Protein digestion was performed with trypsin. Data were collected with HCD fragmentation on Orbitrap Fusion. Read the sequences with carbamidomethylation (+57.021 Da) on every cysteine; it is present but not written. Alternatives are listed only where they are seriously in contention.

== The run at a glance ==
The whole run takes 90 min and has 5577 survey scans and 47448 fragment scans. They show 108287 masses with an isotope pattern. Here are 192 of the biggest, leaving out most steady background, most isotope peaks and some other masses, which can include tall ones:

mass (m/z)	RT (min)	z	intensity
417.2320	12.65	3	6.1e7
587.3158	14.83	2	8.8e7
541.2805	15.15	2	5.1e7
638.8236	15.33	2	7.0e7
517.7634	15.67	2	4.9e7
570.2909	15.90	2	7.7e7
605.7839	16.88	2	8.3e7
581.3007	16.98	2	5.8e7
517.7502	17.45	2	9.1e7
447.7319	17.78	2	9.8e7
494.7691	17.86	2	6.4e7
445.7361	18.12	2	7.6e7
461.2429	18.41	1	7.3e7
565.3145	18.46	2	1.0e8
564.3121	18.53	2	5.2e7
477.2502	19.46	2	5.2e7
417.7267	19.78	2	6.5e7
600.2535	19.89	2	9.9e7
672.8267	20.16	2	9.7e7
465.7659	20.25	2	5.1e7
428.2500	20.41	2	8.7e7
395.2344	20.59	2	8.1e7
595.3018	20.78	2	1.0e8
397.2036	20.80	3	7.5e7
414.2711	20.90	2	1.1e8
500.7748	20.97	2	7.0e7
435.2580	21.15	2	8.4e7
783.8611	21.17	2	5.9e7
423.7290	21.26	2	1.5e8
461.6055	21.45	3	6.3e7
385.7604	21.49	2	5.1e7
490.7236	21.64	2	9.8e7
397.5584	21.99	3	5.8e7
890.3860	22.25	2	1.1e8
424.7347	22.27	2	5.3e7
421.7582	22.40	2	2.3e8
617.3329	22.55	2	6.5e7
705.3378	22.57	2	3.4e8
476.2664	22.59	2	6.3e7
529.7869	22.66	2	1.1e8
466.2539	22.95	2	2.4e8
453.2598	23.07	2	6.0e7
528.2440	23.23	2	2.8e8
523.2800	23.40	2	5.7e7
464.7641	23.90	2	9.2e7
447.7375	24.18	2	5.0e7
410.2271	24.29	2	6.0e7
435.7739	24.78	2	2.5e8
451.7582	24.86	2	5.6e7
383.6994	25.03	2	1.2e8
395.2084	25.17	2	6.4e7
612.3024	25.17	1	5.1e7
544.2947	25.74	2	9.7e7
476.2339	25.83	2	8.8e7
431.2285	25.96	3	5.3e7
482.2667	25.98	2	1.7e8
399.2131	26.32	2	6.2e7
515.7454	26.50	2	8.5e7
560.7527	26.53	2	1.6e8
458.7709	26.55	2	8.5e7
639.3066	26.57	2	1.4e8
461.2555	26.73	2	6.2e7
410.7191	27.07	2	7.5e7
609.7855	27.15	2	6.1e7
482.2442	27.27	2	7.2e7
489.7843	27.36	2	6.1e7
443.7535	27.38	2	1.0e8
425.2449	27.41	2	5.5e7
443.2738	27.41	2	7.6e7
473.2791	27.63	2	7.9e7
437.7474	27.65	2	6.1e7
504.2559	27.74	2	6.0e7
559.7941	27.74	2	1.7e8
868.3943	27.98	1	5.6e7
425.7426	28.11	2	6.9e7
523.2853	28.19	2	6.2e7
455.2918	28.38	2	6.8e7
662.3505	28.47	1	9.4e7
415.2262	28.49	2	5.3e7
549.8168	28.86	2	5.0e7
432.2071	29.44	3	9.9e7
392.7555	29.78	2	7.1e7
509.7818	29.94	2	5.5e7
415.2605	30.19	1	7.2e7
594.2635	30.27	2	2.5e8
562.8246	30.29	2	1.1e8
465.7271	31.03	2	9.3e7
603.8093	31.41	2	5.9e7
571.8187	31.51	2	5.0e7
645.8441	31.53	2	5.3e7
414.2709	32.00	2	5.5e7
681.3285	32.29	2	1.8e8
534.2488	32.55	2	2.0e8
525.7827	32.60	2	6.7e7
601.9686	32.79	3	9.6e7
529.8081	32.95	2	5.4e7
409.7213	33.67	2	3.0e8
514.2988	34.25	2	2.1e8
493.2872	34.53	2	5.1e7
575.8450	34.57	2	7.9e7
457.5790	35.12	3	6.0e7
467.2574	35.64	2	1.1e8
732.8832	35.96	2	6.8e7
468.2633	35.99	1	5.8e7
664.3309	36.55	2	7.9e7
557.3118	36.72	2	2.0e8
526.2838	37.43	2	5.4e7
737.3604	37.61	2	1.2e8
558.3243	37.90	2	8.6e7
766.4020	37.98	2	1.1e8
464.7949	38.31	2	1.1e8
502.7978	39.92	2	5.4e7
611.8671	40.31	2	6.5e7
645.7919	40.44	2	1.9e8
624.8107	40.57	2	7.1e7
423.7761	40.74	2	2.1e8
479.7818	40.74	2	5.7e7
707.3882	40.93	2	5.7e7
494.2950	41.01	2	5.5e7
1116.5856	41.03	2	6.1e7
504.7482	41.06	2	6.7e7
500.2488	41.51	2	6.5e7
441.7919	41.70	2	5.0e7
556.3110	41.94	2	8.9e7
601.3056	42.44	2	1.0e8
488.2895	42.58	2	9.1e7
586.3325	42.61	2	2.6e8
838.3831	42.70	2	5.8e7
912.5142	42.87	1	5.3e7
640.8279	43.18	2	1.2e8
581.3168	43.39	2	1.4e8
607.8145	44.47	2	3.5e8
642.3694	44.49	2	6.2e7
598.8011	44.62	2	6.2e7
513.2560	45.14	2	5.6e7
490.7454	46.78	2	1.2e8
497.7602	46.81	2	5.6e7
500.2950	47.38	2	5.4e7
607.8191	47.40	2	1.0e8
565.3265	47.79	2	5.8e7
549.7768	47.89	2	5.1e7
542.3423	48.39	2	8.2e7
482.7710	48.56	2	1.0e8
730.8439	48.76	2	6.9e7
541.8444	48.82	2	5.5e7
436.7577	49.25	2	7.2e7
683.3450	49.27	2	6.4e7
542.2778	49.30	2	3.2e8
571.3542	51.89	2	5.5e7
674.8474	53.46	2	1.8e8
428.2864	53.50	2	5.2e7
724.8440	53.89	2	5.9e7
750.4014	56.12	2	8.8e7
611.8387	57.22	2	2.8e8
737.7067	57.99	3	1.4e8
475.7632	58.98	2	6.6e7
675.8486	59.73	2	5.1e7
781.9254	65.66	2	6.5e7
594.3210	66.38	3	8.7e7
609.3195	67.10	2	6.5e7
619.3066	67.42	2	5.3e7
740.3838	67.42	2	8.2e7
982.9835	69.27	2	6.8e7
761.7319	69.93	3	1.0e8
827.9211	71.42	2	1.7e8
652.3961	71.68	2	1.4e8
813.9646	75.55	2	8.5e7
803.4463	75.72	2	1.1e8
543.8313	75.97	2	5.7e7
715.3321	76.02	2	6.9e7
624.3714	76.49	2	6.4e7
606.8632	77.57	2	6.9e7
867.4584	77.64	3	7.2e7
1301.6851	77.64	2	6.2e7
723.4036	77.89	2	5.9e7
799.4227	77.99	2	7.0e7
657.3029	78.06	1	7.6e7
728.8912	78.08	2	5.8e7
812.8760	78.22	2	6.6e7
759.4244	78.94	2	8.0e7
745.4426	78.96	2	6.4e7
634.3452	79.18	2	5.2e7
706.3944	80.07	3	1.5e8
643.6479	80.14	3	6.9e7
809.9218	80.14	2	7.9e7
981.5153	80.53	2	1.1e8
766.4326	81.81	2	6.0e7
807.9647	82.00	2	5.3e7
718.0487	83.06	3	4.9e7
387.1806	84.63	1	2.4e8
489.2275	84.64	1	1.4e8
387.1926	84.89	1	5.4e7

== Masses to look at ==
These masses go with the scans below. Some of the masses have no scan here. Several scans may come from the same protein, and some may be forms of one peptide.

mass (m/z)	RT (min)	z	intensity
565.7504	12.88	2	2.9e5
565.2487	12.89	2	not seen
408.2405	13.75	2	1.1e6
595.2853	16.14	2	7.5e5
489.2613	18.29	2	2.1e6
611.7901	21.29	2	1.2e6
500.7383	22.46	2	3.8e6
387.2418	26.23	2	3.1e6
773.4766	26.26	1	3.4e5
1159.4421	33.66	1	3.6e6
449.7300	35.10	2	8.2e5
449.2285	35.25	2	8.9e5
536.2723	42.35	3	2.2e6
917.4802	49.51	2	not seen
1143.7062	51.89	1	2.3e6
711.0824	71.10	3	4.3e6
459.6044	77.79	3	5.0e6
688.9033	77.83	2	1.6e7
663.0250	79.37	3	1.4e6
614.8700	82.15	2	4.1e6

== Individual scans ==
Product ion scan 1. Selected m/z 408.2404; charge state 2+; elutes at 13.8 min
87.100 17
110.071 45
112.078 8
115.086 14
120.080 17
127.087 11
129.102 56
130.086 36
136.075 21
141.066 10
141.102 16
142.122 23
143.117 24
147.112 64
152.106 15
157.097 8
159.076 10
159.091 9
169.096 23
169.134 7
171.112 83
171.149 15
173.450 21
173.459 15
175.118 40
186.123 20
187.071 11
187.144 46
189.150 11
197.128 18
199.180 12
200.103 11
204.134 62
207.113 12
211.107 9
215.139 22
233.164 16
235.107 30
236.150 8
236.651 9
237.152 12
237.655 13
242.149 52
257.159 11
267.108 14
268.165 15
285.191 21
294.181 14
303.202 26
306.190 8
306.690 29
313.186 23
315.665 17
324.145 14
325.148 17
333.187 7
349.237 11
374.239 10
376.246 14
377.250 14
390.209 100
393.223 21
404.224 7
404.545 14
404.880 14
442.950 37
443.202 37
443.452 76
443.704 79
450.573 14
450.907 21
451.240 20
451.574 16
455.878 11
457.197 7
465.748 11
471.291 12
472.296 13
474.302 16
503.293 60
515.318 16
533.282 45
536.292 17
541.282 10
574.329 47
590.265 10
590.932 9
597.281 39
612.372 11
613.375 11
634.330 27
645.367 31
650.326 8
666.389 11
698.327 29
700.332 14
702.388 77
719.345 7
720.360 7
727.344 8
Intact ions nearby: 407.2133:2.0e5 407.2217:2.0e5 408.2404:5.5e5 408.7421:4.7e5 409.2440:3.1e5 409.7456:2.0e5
Fragment assignments: y(1) at 175.118; y(3) at 333.187; y(4) at 390.209; y(5) at 503.293; y(6) at 574.329; y(7) at 645.367; y(8) at 702.388; b(2) at 171.112; b(3) at 242.149; b(4) at 313.186; a(2) at 143.117; a(4) at 285.191; internal GAA at 200.103
Proposed sequence: LGAALGASR
ID confidence: 0.99

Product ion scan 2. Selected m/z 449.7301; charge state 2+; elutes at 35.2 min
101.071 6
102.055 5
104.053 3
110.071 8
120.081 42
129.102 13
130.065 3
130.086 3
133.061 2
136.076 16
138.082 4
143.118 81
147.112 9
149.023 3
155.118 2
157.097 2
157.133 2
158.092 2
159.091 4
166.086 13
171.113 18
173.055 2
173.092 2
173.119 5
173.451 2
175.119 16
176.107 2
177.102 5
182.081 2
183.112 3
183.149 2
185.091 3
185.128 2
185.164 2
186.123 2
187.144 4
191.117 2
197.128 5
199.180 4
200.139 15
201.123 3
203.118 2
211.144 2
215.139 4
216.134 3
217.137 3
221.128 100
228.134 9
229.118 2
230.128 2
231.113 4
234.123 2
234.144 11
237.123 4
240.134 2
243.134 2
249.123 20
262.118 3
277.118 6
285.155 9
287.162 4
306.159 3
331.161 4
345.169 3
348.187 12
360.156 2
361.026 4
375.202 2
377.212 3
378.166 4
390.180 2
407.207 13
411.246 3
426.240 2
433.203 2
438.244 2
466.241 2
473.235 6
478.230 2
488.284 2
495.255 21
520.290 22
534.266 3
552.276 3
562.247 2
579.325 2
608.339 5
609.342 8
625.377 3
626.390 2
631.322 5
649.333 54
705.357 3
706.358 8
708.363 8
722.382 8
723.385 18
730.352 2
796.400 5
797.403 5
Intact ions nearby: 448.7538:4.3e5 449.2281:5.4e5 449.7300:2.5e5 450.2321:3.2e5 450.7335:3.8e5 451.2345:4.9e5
Fragment assignments: y(1) at 175.119; y(2) at 306.159; y(3) at 407.207; y(4) at 520.290; y(5) at 649.333; y(6) at 796.400; b(2) at 249.123; b(3) at 378.166; y(1)-NH3 at 158.092; y(3)-NH3 at 390.180; y(5)-H2O at 631.322; b(2)-H2O at 231.113; b(3)-H2O at 360.156; b(4)-H2O at 473.235; a(2) at 221.128; E immonium at 102.055; M immonium at 104.053; F immonium at 120.081; y(6) isotope at 797.403
Proposed sequence: TFEITMR with an M+1 precursor
ID confidence: 0.99

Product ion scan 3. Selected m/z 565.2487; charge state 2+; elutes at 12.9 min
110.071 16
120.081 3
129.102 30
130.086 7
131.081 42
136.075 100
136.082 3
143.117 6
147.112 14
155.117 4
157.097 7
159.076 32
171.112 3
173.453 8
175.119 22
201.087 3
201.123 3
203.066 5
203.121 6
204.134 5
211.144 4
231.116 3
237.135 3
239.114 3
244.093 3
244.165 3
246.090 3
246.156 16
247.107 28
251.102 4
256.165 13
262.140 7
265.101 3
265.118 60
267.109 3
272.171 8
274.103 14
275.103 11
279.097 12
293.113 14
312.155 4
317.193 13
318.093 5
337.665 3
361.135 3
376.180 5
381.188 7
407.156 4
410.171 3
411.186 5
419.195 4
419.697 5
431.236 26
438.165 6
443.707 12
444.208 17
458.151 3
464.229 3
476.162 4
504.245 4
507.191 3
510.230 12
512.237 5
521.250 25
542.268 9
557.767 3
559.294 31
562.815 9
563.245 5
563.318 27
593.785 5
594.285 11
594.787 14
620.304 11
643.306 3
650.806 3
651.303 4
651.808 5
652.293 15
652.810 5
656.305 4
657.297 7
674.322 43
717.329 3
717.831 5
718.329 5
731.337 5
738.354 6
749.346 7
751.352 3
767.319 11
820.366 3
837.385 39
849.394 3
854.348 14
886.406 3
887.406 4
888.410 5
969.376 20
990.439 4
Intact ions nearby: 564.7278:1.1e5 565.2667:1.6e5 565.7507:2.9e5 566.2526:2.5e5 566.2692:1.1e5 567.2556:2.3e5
Fragment assignments: y(1) at 175.119; y(2) at 246.156; y(3) at 317.193; y(4) at 431.236; y(5) at 559.294; y(6) at 674.322; y(6)++ at 337.665; y(7) at 837.385; y(7)++ at 419.195; b(2) at 293.113; y(5)-NH3 at 542.268; y(6)-H2O at 656.305; y(6)-NH3 at 657.297; b(2)-H2O at 275.103; b(3)-H2O at 438.165; a(2) at 265.118; internal YDQ at 407.156; Y immonium at 136.075
Proposed sequence: EYYDQNAAR
ID confidence: 0.99

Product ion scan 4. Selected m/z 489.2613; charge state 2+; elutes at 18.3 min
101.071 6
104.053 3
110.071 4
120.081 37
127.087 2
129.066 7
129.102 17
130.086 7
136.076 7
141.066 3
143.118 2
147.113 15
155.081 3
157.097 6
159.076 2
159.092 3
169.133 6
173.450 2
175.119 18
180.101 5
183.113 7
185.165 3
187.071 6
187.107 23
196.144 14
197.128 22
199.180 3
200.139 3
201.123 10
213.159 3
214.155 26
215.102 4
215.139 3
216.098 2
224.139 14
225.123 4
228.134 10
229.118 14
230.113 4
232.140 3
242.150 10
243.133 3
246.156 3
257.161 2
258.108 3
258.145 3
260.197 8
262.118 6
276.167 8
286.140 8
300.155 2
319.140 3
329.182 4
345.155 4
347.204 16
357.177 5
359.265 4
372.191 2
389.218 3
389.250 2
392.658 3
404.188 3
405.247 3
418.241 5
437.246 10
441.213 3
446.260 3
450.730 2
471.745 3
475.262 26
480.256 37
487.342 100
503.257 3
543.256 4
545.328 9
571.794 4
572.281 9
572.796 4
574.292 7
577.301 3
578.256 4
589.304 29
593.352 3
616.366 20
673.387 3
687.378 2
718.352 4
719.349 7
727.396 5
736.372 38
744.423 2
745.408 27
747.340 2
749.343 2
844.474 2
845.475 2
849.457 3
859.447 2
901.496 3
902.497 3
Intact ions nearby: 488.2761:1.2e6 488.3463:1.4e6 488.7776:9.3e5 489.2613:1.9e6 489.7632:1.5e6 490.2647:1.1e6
Fragment assignments: y(1) at 175.119; y(2) at 276.167; y(3) at 347.204; y(4) at 418.241; y(5) at 475.262; y(6) at 589.304; y(7) at 736.372; y(8) at 849.457; b(2) at 242.150; b(3) at 389.218; b(4) at 503.257; y(6)-NH3 at 572.281; y(7)-NH3 at 719.349; b(2)-H2O at 224.139; b(2)-NH3 at 225.123; b(3)-NH3 at 372.191; b(5)-NH3 at 543.256; a(1) at 101.071; a(2) at 214.155; precursor-H2O++ at 480.256; internal FNG at 319.140; F immonium at 120.081
Proposed sequence: QLFNGAATR
ID confidence: 0.99

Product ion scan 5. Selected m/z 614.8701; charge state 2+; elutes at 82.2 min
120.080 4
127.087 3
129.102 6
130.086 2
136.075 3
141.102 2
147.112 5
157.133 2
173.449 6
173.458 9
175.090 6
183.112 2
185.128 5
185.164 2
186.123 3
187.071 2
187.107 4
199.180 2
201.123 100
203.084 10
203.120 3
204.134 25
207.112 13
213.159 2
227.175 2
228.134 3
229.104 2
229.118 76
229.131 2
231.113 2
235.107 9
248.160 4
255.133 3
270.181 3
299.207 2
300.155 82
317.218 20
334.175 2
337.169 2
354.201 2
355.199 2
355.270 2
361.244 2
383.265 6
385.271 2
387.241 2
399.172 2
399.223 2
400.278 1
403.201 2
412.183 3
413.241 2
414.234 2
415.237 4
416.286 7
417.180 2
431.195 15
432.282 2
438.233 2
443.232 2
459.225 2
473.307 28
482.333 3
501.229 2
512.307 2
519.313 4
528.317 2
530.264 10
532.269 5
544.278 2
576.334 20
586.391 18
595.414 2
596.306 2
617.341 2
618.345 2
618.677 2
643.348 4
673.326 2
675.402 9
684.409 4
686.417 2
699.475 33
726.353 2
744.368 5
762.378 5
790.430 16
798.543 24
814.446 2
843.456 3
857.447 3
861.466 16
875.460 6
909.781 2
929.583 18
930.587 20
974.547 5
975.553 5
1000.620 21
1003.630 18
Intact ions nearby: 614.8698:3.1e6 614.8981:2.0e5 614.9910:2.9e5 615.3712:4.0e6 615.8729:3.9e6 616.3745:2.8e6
Fragment assignments: y(1) at 147.112; y(2) at 204.134; y(3) at 317.218; y(4) at 416.286; y(5) at 473.307; y(6) at 586.391; y(7) at 699.475; y(8) at 798.543; y(9) at 929.583; y(10) at 1000.620; b(2) at 229.118; b(3) at 300.155; b(4) at 431.195; b(5) at 530.264; b(6) at 643.348; y(1)-H2O at 129.102; y(1)-NH3 at 130.086; y(2)-H2O at 186.123; y(2)-NH3 at 187.107; y(3)-H2O at 299.207; a(2) at 201.123; a(4) at 403.201; internal LA-CO at 157.133; internal AM-CO at 175.090; internal LA at 185.128; internal VL-CO at 185.164; internal LL-CO at 199.180; internal AM at 203.084; internal VL at 213.159; internal LL at 227.175; internal LGV at 270.181; internal VLLG at 383.265; internal LAMV at 415.237; y(9) isotope at 930.587
Proposed sequence: DLAMVLLGVIGK
ID confidence: 0.99

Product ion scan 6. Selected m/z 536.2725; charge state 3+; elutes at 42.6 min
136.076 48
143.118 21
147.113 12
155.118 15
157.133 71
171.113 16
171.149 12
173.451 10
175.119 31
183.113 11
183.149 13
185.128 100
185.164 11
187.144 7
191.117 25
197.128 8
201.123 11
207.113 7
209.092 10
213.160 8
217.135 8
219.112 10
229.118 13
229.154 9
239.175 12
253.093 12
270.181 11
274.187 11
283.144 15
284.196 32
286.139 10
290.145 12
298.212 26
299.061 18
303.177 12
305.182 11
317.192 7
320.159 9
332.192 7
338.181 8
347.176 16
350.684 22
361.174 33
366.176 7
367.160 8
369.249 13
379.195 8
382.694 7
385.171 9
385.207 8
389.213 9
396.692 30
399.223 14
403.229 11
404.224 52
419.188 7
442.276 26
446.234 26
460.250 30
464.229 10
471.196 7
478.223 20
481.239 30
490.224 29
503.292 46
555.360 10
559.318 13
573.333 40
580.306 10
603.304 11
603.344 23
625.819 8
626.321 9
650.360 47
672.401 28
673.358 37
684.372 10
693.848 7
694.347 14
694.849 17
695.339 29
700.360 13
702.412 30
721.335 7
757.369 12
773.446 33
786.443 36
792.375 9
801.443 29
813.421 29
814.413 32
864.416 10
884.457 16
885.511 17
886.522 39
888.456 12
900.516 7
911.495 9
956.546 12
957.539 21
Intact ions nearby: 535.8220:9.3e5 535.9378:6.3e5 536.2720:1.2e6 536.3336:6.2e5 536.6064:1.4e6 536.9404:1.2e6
Fragment assignments: y(1) at 175.119; y(3) at 303.177; y(4) at 404.224; y(5) at 503.292; y(6) at 650.360; y(7) at 813.421; y(8) at 884.457; y(12)++ at 693.848; b(2) at 219.112; b(4) at 471.196; b(6) at 721.335; b(6)++ at 361.174; b(7) at 792.375; b(7)++ at 396.692; b(8)++ at 478.223; a(2) at 191.117; internal HDL at 366.176; Y immonium at 136.076; y(12)++ isotope at 694.347; y(12)++ 2nd isotope at 694.849
Proposed sequence: FAHDLHAYFVTGAR with an M+2 precursor
ID confidence: 0.99

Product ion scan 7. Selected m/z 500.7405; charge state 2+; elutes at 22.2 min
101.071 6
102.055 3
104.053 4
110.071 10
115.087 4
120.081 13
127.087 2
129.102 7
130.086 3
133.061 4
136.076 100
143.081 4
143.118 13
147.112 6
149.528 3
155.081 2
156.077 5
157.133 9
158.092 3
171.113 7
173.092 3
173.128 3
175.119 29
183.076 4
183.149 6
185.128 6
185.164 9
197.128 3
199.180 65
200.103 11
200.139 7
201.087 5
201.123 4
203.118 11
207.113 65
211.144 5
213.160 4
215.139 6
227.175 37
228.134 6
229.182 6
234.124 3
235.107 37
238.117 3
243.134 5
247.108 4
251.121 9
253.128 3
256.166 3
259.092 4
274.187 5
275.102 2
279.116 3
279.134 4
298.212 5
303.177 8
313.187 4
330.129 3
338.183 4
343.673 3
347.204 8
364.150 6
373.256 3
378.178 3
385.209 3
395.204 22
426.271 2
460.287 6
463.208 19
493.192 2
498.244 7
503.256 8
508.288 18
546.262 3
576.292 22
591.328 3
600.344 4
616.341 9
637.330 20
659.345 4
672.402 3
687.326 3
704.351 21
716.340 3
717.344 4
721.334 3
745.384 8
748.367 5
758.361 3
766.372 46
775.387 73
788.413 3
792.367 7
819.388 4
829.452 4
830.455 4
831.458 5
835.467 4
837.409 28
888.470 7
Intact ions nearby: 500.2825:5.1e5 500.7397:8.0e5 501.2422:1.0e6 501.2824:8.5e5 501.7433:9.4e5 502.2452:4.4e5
Fragment assignments: y(1) at 175.119; y(2) at 338.183; y(3) at 395.204; y(4) at 508.288; y(5) at 637.330; y(6) at 766.372; y(7) at 837.409; b(2) at 235.107; b(3) at 364.150; b(4) at 493.192; y(1)-NH3 at 158.092; y(3)-NH3 at 378.178; y(6)-H2O at 748.367; a(2) at 207.113; internal AEE at 330.129; E immonium at 102.055; Y immonium at 136.076
Proposed sequence: YAEELGYR
ID confidence: 0.99

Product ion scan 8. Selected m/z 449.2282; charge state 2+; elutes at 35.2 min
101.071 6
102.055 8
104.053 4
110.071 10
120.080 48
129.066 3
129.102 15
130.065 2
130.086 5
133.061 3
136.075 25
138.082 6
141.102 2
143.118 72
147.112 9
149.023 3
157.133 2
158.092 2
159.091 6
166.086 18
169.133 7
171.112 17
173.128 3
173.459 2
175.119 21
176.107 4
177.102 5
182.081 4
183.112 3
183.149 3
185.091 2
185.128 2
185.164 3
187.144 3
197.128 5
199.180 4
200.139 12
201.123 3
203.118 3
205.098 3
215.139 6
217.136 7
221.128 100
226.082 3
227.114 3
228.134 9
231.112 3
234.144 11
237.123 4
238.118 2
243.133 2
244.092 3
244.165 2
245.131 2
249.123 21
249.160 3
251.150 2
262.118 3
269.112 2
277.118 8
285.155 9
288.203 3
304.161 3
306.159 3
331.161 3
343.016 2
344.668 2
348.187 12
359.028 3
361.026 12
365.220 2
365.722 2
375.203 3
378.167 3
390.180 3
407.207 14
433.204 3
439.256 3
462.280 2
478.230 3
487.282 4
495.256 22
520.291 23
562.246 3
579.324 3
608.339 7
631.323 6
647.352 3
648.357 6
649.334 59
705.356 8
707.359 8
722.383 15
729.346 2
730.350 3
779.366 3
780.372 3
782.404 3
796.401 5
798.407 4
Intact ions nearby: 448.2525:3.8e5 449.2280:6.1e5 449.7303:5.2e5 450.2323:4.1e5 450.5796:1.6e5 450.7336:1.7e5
Fragment assignments: y(1) at 175.119; y(2) at 306.159; y(3) at 407.207; y(4) at 520.291; y(5) at 649.334; y(6) at 796.401; b(2) at 249.123; b(3) at 378.167; y(1)-NH3 at 158.092; y(3)-NH3 at 390.180; y(5)-H2O at 631.323; b(2)-H2O at 231.112; a(2) at 221.128; E immonium at 102.055; M immonium at 104.053; F immonium at 120.080
Proposed sequence: TFEITMR
ID confidence: 0.99

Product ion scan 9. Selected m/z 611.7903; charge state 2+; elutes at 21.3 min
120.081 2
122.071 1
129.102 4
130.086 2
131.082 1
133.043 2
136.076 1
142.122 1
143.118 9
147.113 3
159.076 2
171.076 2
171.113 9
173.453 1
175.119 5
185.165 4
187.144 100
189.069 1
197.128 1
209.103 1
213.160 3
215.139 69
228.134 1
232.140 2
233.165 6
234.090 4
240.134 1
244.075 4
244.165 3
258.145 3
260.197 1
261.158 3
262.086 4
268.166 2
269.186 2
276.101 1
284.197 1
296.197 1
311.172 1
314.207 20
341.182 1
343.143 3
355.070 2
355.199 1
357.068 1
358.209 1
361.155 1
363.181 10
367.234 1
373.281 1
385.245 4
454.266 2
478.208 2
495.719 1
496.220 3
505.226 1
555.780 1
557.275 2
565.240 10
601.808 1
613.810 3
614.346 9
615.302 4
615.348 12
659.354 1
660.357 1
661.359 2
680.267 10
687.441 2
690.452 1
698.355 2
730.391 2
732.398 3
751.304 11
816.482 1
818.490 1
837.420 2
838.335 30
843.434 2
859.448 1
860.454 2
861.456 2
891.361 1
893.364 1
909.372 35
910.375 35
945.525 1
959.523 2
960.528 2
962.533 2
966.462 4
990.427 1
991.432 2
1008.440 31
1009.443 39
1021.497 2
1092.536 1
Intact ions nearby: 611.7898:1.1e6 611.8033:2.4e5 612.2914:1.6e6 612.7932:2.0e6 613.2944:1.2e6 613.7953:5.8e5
Fragment assignments: y(1) at 175.119; y(2) at 232.140; y(3) at 363.181; y(4) at 478.208; y(5) at 565.240; y(6) at 680.267; y(7) at 751.304; y(8) at 838.335; y(9) at 909.372; y(10) at 1008.440; b(2) at 215.139; b(3) at 314.207; b(4) at 385.245; b(10) at 991.432; y(9)-H2O at 891.361; y(10)-H2O at 990.427; y(10)-H2O++ at 495.719; b(2)-H2O at 197.128; b(3)-H2O at 296.197; b(4)-H2O at 367.234; b(5)-H2O at 454.266; a(2) at 187.144; internal AS-CO at 131.082; internal VA-CO at 143.118; internal AS at 159.076; internal VA at 171.113; internal IV-CO at 185.165; internal MG at 189.069; internal IV at 213.160; internal VAS-H2O at 240.134; internal VAS at 258.145; internal IVA at 284.197; y(9) isotope at 910.375; y(10) isotope at 1009.443
Proposed sequence: TIVASADSDMGR
ID confidence: 0.99

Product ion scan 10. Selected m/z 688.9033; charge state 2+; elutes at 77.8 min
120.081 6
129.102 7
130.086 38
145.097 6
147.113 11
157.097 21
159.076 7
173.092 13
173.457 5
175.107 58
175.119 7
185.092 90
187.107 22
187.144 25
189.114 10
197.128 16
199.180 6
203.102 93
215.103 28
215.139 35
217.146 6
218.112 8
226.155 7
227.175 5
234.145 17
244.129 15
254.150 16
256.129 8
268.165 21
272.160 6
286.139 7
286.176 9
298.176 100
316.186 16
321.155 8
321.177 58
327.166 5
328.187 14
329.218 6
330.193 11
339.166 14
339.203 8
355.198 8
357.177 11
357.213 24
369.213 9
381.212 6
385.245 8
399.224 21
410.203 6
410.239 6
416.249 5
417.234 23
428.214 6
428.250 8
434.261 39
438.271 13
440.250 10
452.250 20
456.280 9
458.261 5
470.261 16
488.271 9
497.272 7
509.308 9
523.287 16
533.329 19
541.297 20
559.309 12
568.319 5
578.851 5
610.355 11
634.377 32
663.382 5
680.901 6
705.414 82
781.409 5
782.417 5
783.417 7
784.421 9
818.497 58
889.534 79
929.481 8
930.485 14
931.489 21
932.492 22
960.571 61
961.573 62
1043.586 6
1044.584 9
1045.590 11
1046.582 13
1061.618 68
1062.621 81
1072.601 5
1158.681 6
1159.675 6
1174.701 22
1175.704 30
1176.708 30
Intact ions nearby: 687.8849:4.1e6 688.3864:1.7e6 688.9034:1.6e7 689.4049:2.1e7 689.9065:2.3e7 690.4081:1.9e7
Fragment assignments: y(1) at 147.113; y(2) at 234.145; y(3) at 321.177; y(4) at 434.261; y(5) at 533.329; y(6) at 634.377; y(7) at 705.414; y(8) at 818.497; y(9) at 889.534; y(10) at 960.571; y(11) at 1061.618; y(12) at 1174.701; b(2) at 203.102; b(3) at 316.186; b(4) at 417.234; b(5) at 488.271; b(6) at 559.309; y(1)-H2O at 129.102; y(1)-NH3 at 130.086; y(4)-H2O at 416.249; y(11)-NH3 at 1044.584; y(12)-H2O++ at 578.851; b(2)-H2O at 185.092; b(3)-H2O at 298.176; b(4)-H2O at 399.224; b(5)-H2O at 470.261; b(6)-H2O at 541.297; a(2) at 175.107; internal TA-CO at 145.097; internal TA at 173.092; internal TL-CO at 187.144; internal TL-H2O at 197.128; internal TL at 215.139; internal TAA at 244.129; internal ATV-H2O at 254.150; internal LTA-H2O at 268.165; internal ATV at 272.160; internal LTA at 286.176; internal LTAA at 357.213; internal IATV at 385.245; y(10) isotope at 961.573; y(11)-NH3 isotope at 1045.590; y(11) isotope at 1062.621; y(12) isotope at 1175.704; y(12) 2nd isotope at 1176.708
Proposed sequence: TTLTAAIATVLSSK
ID confidence: 0.99

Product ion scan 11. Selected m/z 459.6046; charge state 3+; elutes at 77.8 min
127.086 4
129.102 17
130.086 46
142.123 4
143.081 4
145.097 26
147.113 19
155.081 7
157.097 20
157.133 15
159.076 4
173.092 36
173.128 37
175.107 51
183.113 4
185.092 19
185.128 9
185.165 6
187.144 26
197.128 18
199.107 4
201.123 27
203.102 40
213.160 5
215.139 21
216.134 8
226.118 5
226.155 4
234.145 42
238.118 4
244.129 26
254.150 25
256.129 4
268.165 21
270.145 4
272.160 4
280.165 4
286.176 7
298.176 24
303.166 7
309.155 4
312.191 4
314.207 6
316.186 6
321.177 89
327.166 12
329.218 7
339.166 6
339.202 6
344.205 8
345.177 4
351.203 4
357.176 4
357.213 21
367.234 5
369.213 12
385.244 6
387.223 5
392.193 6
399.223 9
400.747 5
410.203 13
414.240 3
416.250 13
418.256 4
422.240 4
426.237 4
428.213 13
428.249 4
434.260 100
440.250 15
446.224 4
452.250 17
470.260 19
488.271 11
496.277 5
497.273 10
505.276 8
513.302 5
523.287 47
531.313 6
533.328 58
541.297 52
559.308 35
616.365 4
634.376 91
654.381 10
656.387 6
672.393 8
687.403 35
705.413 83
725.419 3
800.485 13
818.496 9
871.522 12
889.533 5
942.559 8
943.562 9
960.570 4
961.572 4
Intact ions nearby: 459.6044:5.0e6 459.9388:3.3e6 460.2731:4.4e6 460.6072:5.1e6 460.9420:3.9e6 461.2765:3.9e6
Same neutral mass as scan 10, in a different charge state and at about the same time. Recurring here: scan 10's y(3), y(4), y(5), y(6), y(7), y(8), y(9) and y(10).
Fragment assignments: y(1) at 147.113; y(2) at 234.145; y(3) at 321.177; y(4) at 434.260; y(5) at 533.328; y(6) at 634.376; y(7) at 705.413; y(8) at 818.496; y(9) at 889.533; y(10) at 960.570; y(11)++ at 531.313; b(2) at 203.102; b(3) at 316.186; b(5) at 488.271; b(6) at 559.308; b(7) at 672.393; y(1)-H2O at 129.102; y(1)-NH3 at 130.086; y(2)-H2O at 216.134; y(3)-H2O at 303.166; y(4)-H2O at 416.250; y(6)-H2O at 616.365; y(7)-H2O at 687.403; y(7)-H2O++ at 344.205; y(8)-H2O at 800.485; y(8)-H2O++ at 400.747; y(9)-H2O at 871.522; y(10)-H2O at 942.559; b(2)-H2O at 185.092; b(3)-H2O at 298.176; b(4)-H2O at 399.223; b(5)-H2O at 470.260; b(6)-H2O at 541.297; b(7)-H2O at 654.381; b(8)-H2O at 725.419; a(2) at 175.107; internal AA at 143.081; internal TA-CO at 145.097; internal TA-H2O at 155.081; internal AI-CO at 157.133; internal TA at 173.092; internal TV-CO at 173.128; internal TV-H2O at 183.113; internal AI at 185.128; internal VL-CO at 185.165; internal TL-CO at 187.144; internal TL-H2O at 197.128; internal TV at 201.123; internal VL at 213.160; internal TL at 215.139; internal TAA-H2O at 226.118; internal TAA at 244.129; internal ATV-H2O at 254.150; internal LTA-H2O at 268.165; internal ATV at 272.160; internal LTA at 286.176; internal TVL at 314.207; internal LTAA at 357.213; internal IATV at 385.244; internal TLTA at 387.223; y(10)-H2O isotope at 943.562; y(10) isotope at 961.572
Proposed sequence: TTLTAAIATVLSSK
ID confidence: 0.99

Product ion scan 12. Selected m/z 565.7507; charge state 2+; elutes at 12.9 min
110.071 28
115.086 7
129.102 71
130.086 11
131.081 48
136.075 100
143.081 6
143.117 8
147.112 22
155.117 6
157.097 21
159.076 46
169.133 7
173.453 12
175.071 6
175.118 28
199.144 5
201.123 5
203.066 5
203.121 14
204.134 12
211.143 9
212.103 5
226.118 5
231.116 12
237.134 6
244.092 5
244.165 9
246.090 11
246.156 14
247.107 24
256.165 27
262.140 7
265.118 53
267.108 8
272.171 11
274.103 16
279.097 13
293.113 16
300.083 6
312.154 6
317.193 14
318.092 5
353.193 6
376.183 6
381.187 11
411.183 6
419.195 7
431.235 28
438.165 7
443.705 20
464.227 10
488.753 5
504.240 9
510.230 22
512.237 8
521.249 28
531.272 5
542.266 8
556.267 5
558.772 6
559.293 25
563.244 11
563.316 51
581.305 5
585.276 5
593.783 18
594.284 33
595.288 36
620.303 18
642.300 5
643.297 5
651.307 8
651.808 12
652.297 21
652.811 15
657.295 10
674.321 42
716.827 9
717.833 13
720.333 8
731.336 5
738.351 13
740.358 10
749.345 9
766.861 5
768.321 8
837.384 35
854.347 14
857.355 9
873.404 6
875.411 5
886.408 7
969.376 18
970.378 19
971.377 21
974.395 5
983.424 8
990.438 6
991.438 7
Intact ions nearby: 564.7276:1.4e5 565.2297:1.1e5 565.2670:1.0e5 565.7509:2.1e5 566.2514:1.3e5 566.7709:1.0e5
Fragment assignments: y(1) at 175.118; y(2) at 246.156; y(3) at 317.193; y(4) at 431.235; y(5) at 559.293; y(6) at 674.321; y(7) at 837.384; y(7)++ at 419.195; b(2) at 293.113; y(5)-NH3 at 542.266; y(6)-NH3 at 657.295; y(8)-NH3 at 983.424; b(3)-H2O at 438.165; a(2) at 265.118; Y immonium at 136.075
Proposed sequence: EYYDQNAAR with an M+1 precursor
ID confidence: 0.99

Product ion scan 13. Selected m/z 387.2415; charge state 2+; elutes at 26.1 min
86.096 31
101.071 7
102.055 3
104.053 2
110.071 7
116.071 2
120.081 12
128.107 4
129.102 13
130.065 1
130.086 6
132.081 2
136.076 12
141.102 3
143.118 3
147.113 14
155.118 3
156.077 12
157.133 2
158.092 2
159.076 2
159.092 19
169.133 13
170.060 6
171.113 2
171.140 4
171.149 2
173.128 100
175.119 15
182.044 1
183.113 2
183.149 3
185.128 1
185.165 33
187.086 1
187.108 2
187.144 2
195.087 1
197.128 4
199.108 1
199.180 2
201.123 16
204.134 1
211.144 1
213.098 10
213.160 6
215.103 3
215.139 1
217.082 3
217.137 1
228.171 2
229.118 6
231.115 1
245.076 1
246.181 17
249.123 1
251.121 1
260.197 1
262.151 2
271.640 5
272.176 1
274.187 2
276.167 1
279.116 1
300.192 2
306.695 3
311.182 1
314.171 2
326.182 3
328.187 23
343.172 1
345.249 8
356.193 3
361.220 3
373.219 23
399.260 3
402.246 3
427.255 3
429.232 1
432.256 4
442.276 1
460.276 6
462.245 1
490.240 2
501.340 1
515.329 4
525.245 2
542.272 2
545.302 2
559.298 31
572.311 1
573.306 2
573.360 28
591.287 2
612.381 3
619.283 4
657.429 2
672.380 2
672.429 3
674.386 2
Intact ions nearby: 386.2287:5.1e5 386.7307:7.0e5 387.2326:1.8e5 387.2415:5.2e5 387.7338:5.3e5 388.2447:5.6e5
Fragment assignments: y(1) at 147.113; y(2) at 246.181; y(3) at 345.249; y(4) at 460.276; y(5) at 573.360; y(6) at 672.429; b(2) at 201.123; b(4) at 429.232; y(1)-H2O at 129.102; y(1)-NH3 at 130.086; y(2)-H2O at 228.171; b(2)-H2O at 183.113; a(2) at 173.128; internal DVV at 314.171; internal VLD at 328.187; internal VLDV at 427.255; L/I immonium at 86.096
Proposed sequence: TVLDVVK
ID confidence: 0.99

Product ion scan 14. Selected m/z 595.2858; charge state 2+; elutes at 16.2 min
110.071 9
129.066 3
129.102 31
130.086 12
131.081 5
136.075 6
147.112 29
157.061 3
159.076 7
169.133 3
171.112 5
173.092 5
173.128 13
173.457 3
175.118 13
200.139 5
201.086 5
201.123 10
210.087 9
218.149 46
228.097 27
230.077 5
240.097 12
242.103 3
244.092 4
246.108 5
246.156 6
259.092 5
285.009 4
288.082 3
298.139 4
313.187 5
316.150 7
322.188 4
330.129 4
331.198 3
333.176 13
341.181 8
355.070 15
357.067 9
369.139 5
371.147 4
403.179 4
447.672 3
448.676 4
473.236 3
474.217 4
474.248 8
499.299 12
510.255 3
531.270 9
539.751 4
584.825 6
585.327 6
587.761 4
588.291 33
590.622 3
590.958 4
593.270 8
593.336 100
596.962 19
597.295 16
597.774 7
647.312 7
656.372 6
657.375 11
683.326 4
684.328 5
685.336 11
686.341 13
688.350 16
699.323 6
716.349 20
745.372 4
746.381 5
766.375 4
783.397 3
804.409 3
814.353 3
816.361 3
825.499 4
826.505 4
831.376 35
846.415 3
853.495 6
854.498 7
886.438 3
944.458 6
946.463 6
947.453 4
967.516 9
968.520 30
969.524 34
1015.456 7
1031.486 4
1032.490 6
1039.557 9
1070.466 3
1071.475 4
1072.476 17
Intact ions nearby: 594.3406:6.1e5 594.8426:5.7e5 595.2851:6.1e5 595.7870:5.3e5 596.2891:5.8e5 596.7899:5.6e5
Fragment assignments: y(1) at 175.118; y(2) at 246.156; y(4) at 474.248; y(5) at 531.270; y(6) at 588.291; y(7) at 716.349; y(8) at 831.376; y(9) at 944.458; y(10) at 1031.486; b(2) at 159.076; b(3) at 246.108; b(5) at 474.217; b(11) at 1015.456; y(7)-NH3 at 699.323; y(8)-NH3 at 814.353; b(3)-H2O at 228.097; b(4)-H2O at 341.181; a(2) at 131.081; internal SLD-H2O at 298.139; internal SLD at 316.150; internal SSLD at 403.179
Proposed sequence: ASSLDQGGPMAR
ID confidence: 0.99

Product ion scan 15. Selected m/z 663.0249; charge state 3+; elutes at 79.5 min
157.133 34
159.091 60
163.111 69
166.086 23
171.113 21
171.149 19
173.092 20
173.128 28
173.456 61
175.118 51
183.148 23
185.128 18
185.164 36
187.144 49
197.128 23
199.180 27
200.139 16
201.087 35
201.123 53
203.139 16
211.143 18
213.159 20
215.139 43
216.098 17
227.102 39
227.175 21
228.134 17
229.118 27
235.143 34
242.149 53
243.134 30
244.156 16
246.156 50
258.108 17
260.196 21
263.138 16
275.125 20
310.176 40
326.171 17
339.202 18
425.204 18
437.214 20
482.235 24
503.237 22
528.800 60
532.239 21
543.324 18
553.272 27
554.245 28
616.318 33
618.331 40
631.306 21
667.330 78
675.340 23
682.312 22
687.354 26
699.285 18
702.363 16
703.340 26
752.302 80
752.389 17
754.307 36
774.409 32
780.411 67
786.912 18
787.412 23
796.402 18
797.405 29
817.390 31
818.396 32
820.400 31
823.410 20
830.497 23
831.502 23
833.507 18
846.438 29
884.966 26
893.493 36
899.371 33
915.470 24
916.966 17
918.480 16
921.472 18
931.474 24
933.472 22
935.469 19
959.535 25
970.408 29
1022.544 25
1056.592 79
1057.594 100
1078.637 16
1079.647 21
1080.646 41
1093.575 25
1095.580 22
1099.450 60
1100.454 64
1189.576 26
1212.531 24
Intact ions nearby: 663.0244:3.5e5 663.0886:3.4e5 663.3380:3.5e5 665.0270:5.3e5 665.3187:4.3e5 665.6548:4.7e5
Fragment assignments: y(2) at 260.196; y(7) at 830.497; y(8) at 959.535; y(9) at 1056.592; y(9)++ at 528.800; b(2) at 263.138; b(5) at 532.239; b(6) at 631.306; b(7) at 817.390; a(2) at 235.143; W immonium at 159.091; b(7) isotope at 818.396; y(7) isotope at 831.502; y(9) isotope at 1057.594
Proposed sequence: VYGPDVWLPEETLQVLK with an M+1 precursor
ID confidence: 0.90

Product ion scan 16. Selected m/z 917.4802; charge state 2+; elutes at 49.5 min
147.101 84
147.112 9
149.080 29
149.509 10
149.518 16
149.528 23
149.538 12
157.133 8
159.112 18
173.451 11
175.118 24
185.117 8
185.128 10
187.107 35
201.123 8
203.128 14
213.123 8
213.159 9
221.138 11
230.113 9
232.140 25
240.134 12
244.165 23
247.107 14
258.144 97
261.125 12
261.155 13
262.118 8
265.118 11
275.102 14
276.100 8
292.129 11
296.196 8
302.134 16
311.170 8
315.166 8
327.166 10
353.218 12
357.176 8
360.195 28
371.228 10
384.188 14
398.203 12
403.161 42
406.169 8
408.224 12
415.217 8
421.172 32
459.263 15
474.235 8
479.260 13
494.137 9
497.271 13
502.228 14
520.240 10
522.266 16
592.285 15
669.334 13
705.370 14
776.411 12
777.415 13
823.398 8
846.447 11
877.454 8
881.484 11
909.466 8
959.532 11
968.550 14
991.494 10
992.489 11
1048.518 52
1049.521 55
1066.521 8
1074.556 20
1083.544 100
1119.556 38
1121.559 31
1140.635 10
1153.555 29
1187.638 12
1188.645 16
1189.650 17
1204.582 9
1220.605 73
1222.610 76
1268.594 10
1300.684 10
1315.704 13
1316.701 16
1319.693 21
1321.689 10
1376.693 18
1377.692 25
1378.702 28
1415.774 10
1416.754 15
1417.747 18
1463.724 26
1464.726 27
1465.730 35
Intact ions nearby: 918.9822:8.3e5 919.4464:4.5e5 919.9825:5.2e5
Fragment assignments: y(1) at 175.118; y(2) at 232.140; y(5) at 592.285; y(6) at 705.370; y(7) at 776.411; y(8) at 877.454; y(9) at 991.494; y(10) at 1048.518; y(11) at 1119.556; y(12) at 1220.605; y(14) at 1376.693; y(15) at 1463.724; b(2) at 187.107; b(3) at 258.144; b(4) at 371.228; b(3)-H2O at 240.134; b(4)-H2O at 353.218; b(6)-H2O at 497.271; a(2) at 159.112; internal TAG at 230.113; internal LCTV at 474.235; y(9) isotope at 992.489; y(10) isotope at 1049.521; y(14) isotope at 1377.692; y(14) 2nd isotope at 1378.702; y(15) isotope at 1464.726; y(15) 2nd isotope at 1465.730
Proposed sequence: SVALSGVTAGNTALCTVGR
ID confidence: 0.99

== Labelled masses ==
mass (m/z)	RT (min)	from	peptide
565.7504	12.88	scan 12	EYYDQNAAR with an M+1 precursor
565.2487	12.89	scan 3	EYYDQNAAR
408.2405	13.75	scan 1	LGAALGASR
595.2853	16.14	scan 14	ASSLDQGGPMAR
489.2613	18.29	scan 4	QLFNGAATR
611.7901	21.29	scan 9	TIVASADSDMGR
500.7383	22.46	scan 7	YAEELGYR
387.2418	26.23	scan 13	TVLDVVK
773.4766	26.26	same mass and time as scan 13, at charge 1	TVLDVVK
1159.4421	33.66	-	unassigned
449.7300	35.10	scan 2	TFEITMR with an M+1 precursor
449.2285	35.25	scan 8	TFEITMR
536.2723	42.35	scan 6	FAHDLHAYFVTGAR with an M+2 precursor
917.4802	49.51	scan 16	SVALSGVTAGNTALCTVGR
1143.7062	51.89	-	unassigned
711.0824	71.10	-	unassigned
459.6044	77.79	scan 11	TTLTAAIATVLSSK
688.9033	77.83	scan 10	TTLTAAIATVLSSK
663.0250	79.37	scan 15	VYGPDVWLPEETLQVLK with an M+1 precursor
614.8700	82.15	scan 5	DLAMVLLGVIGK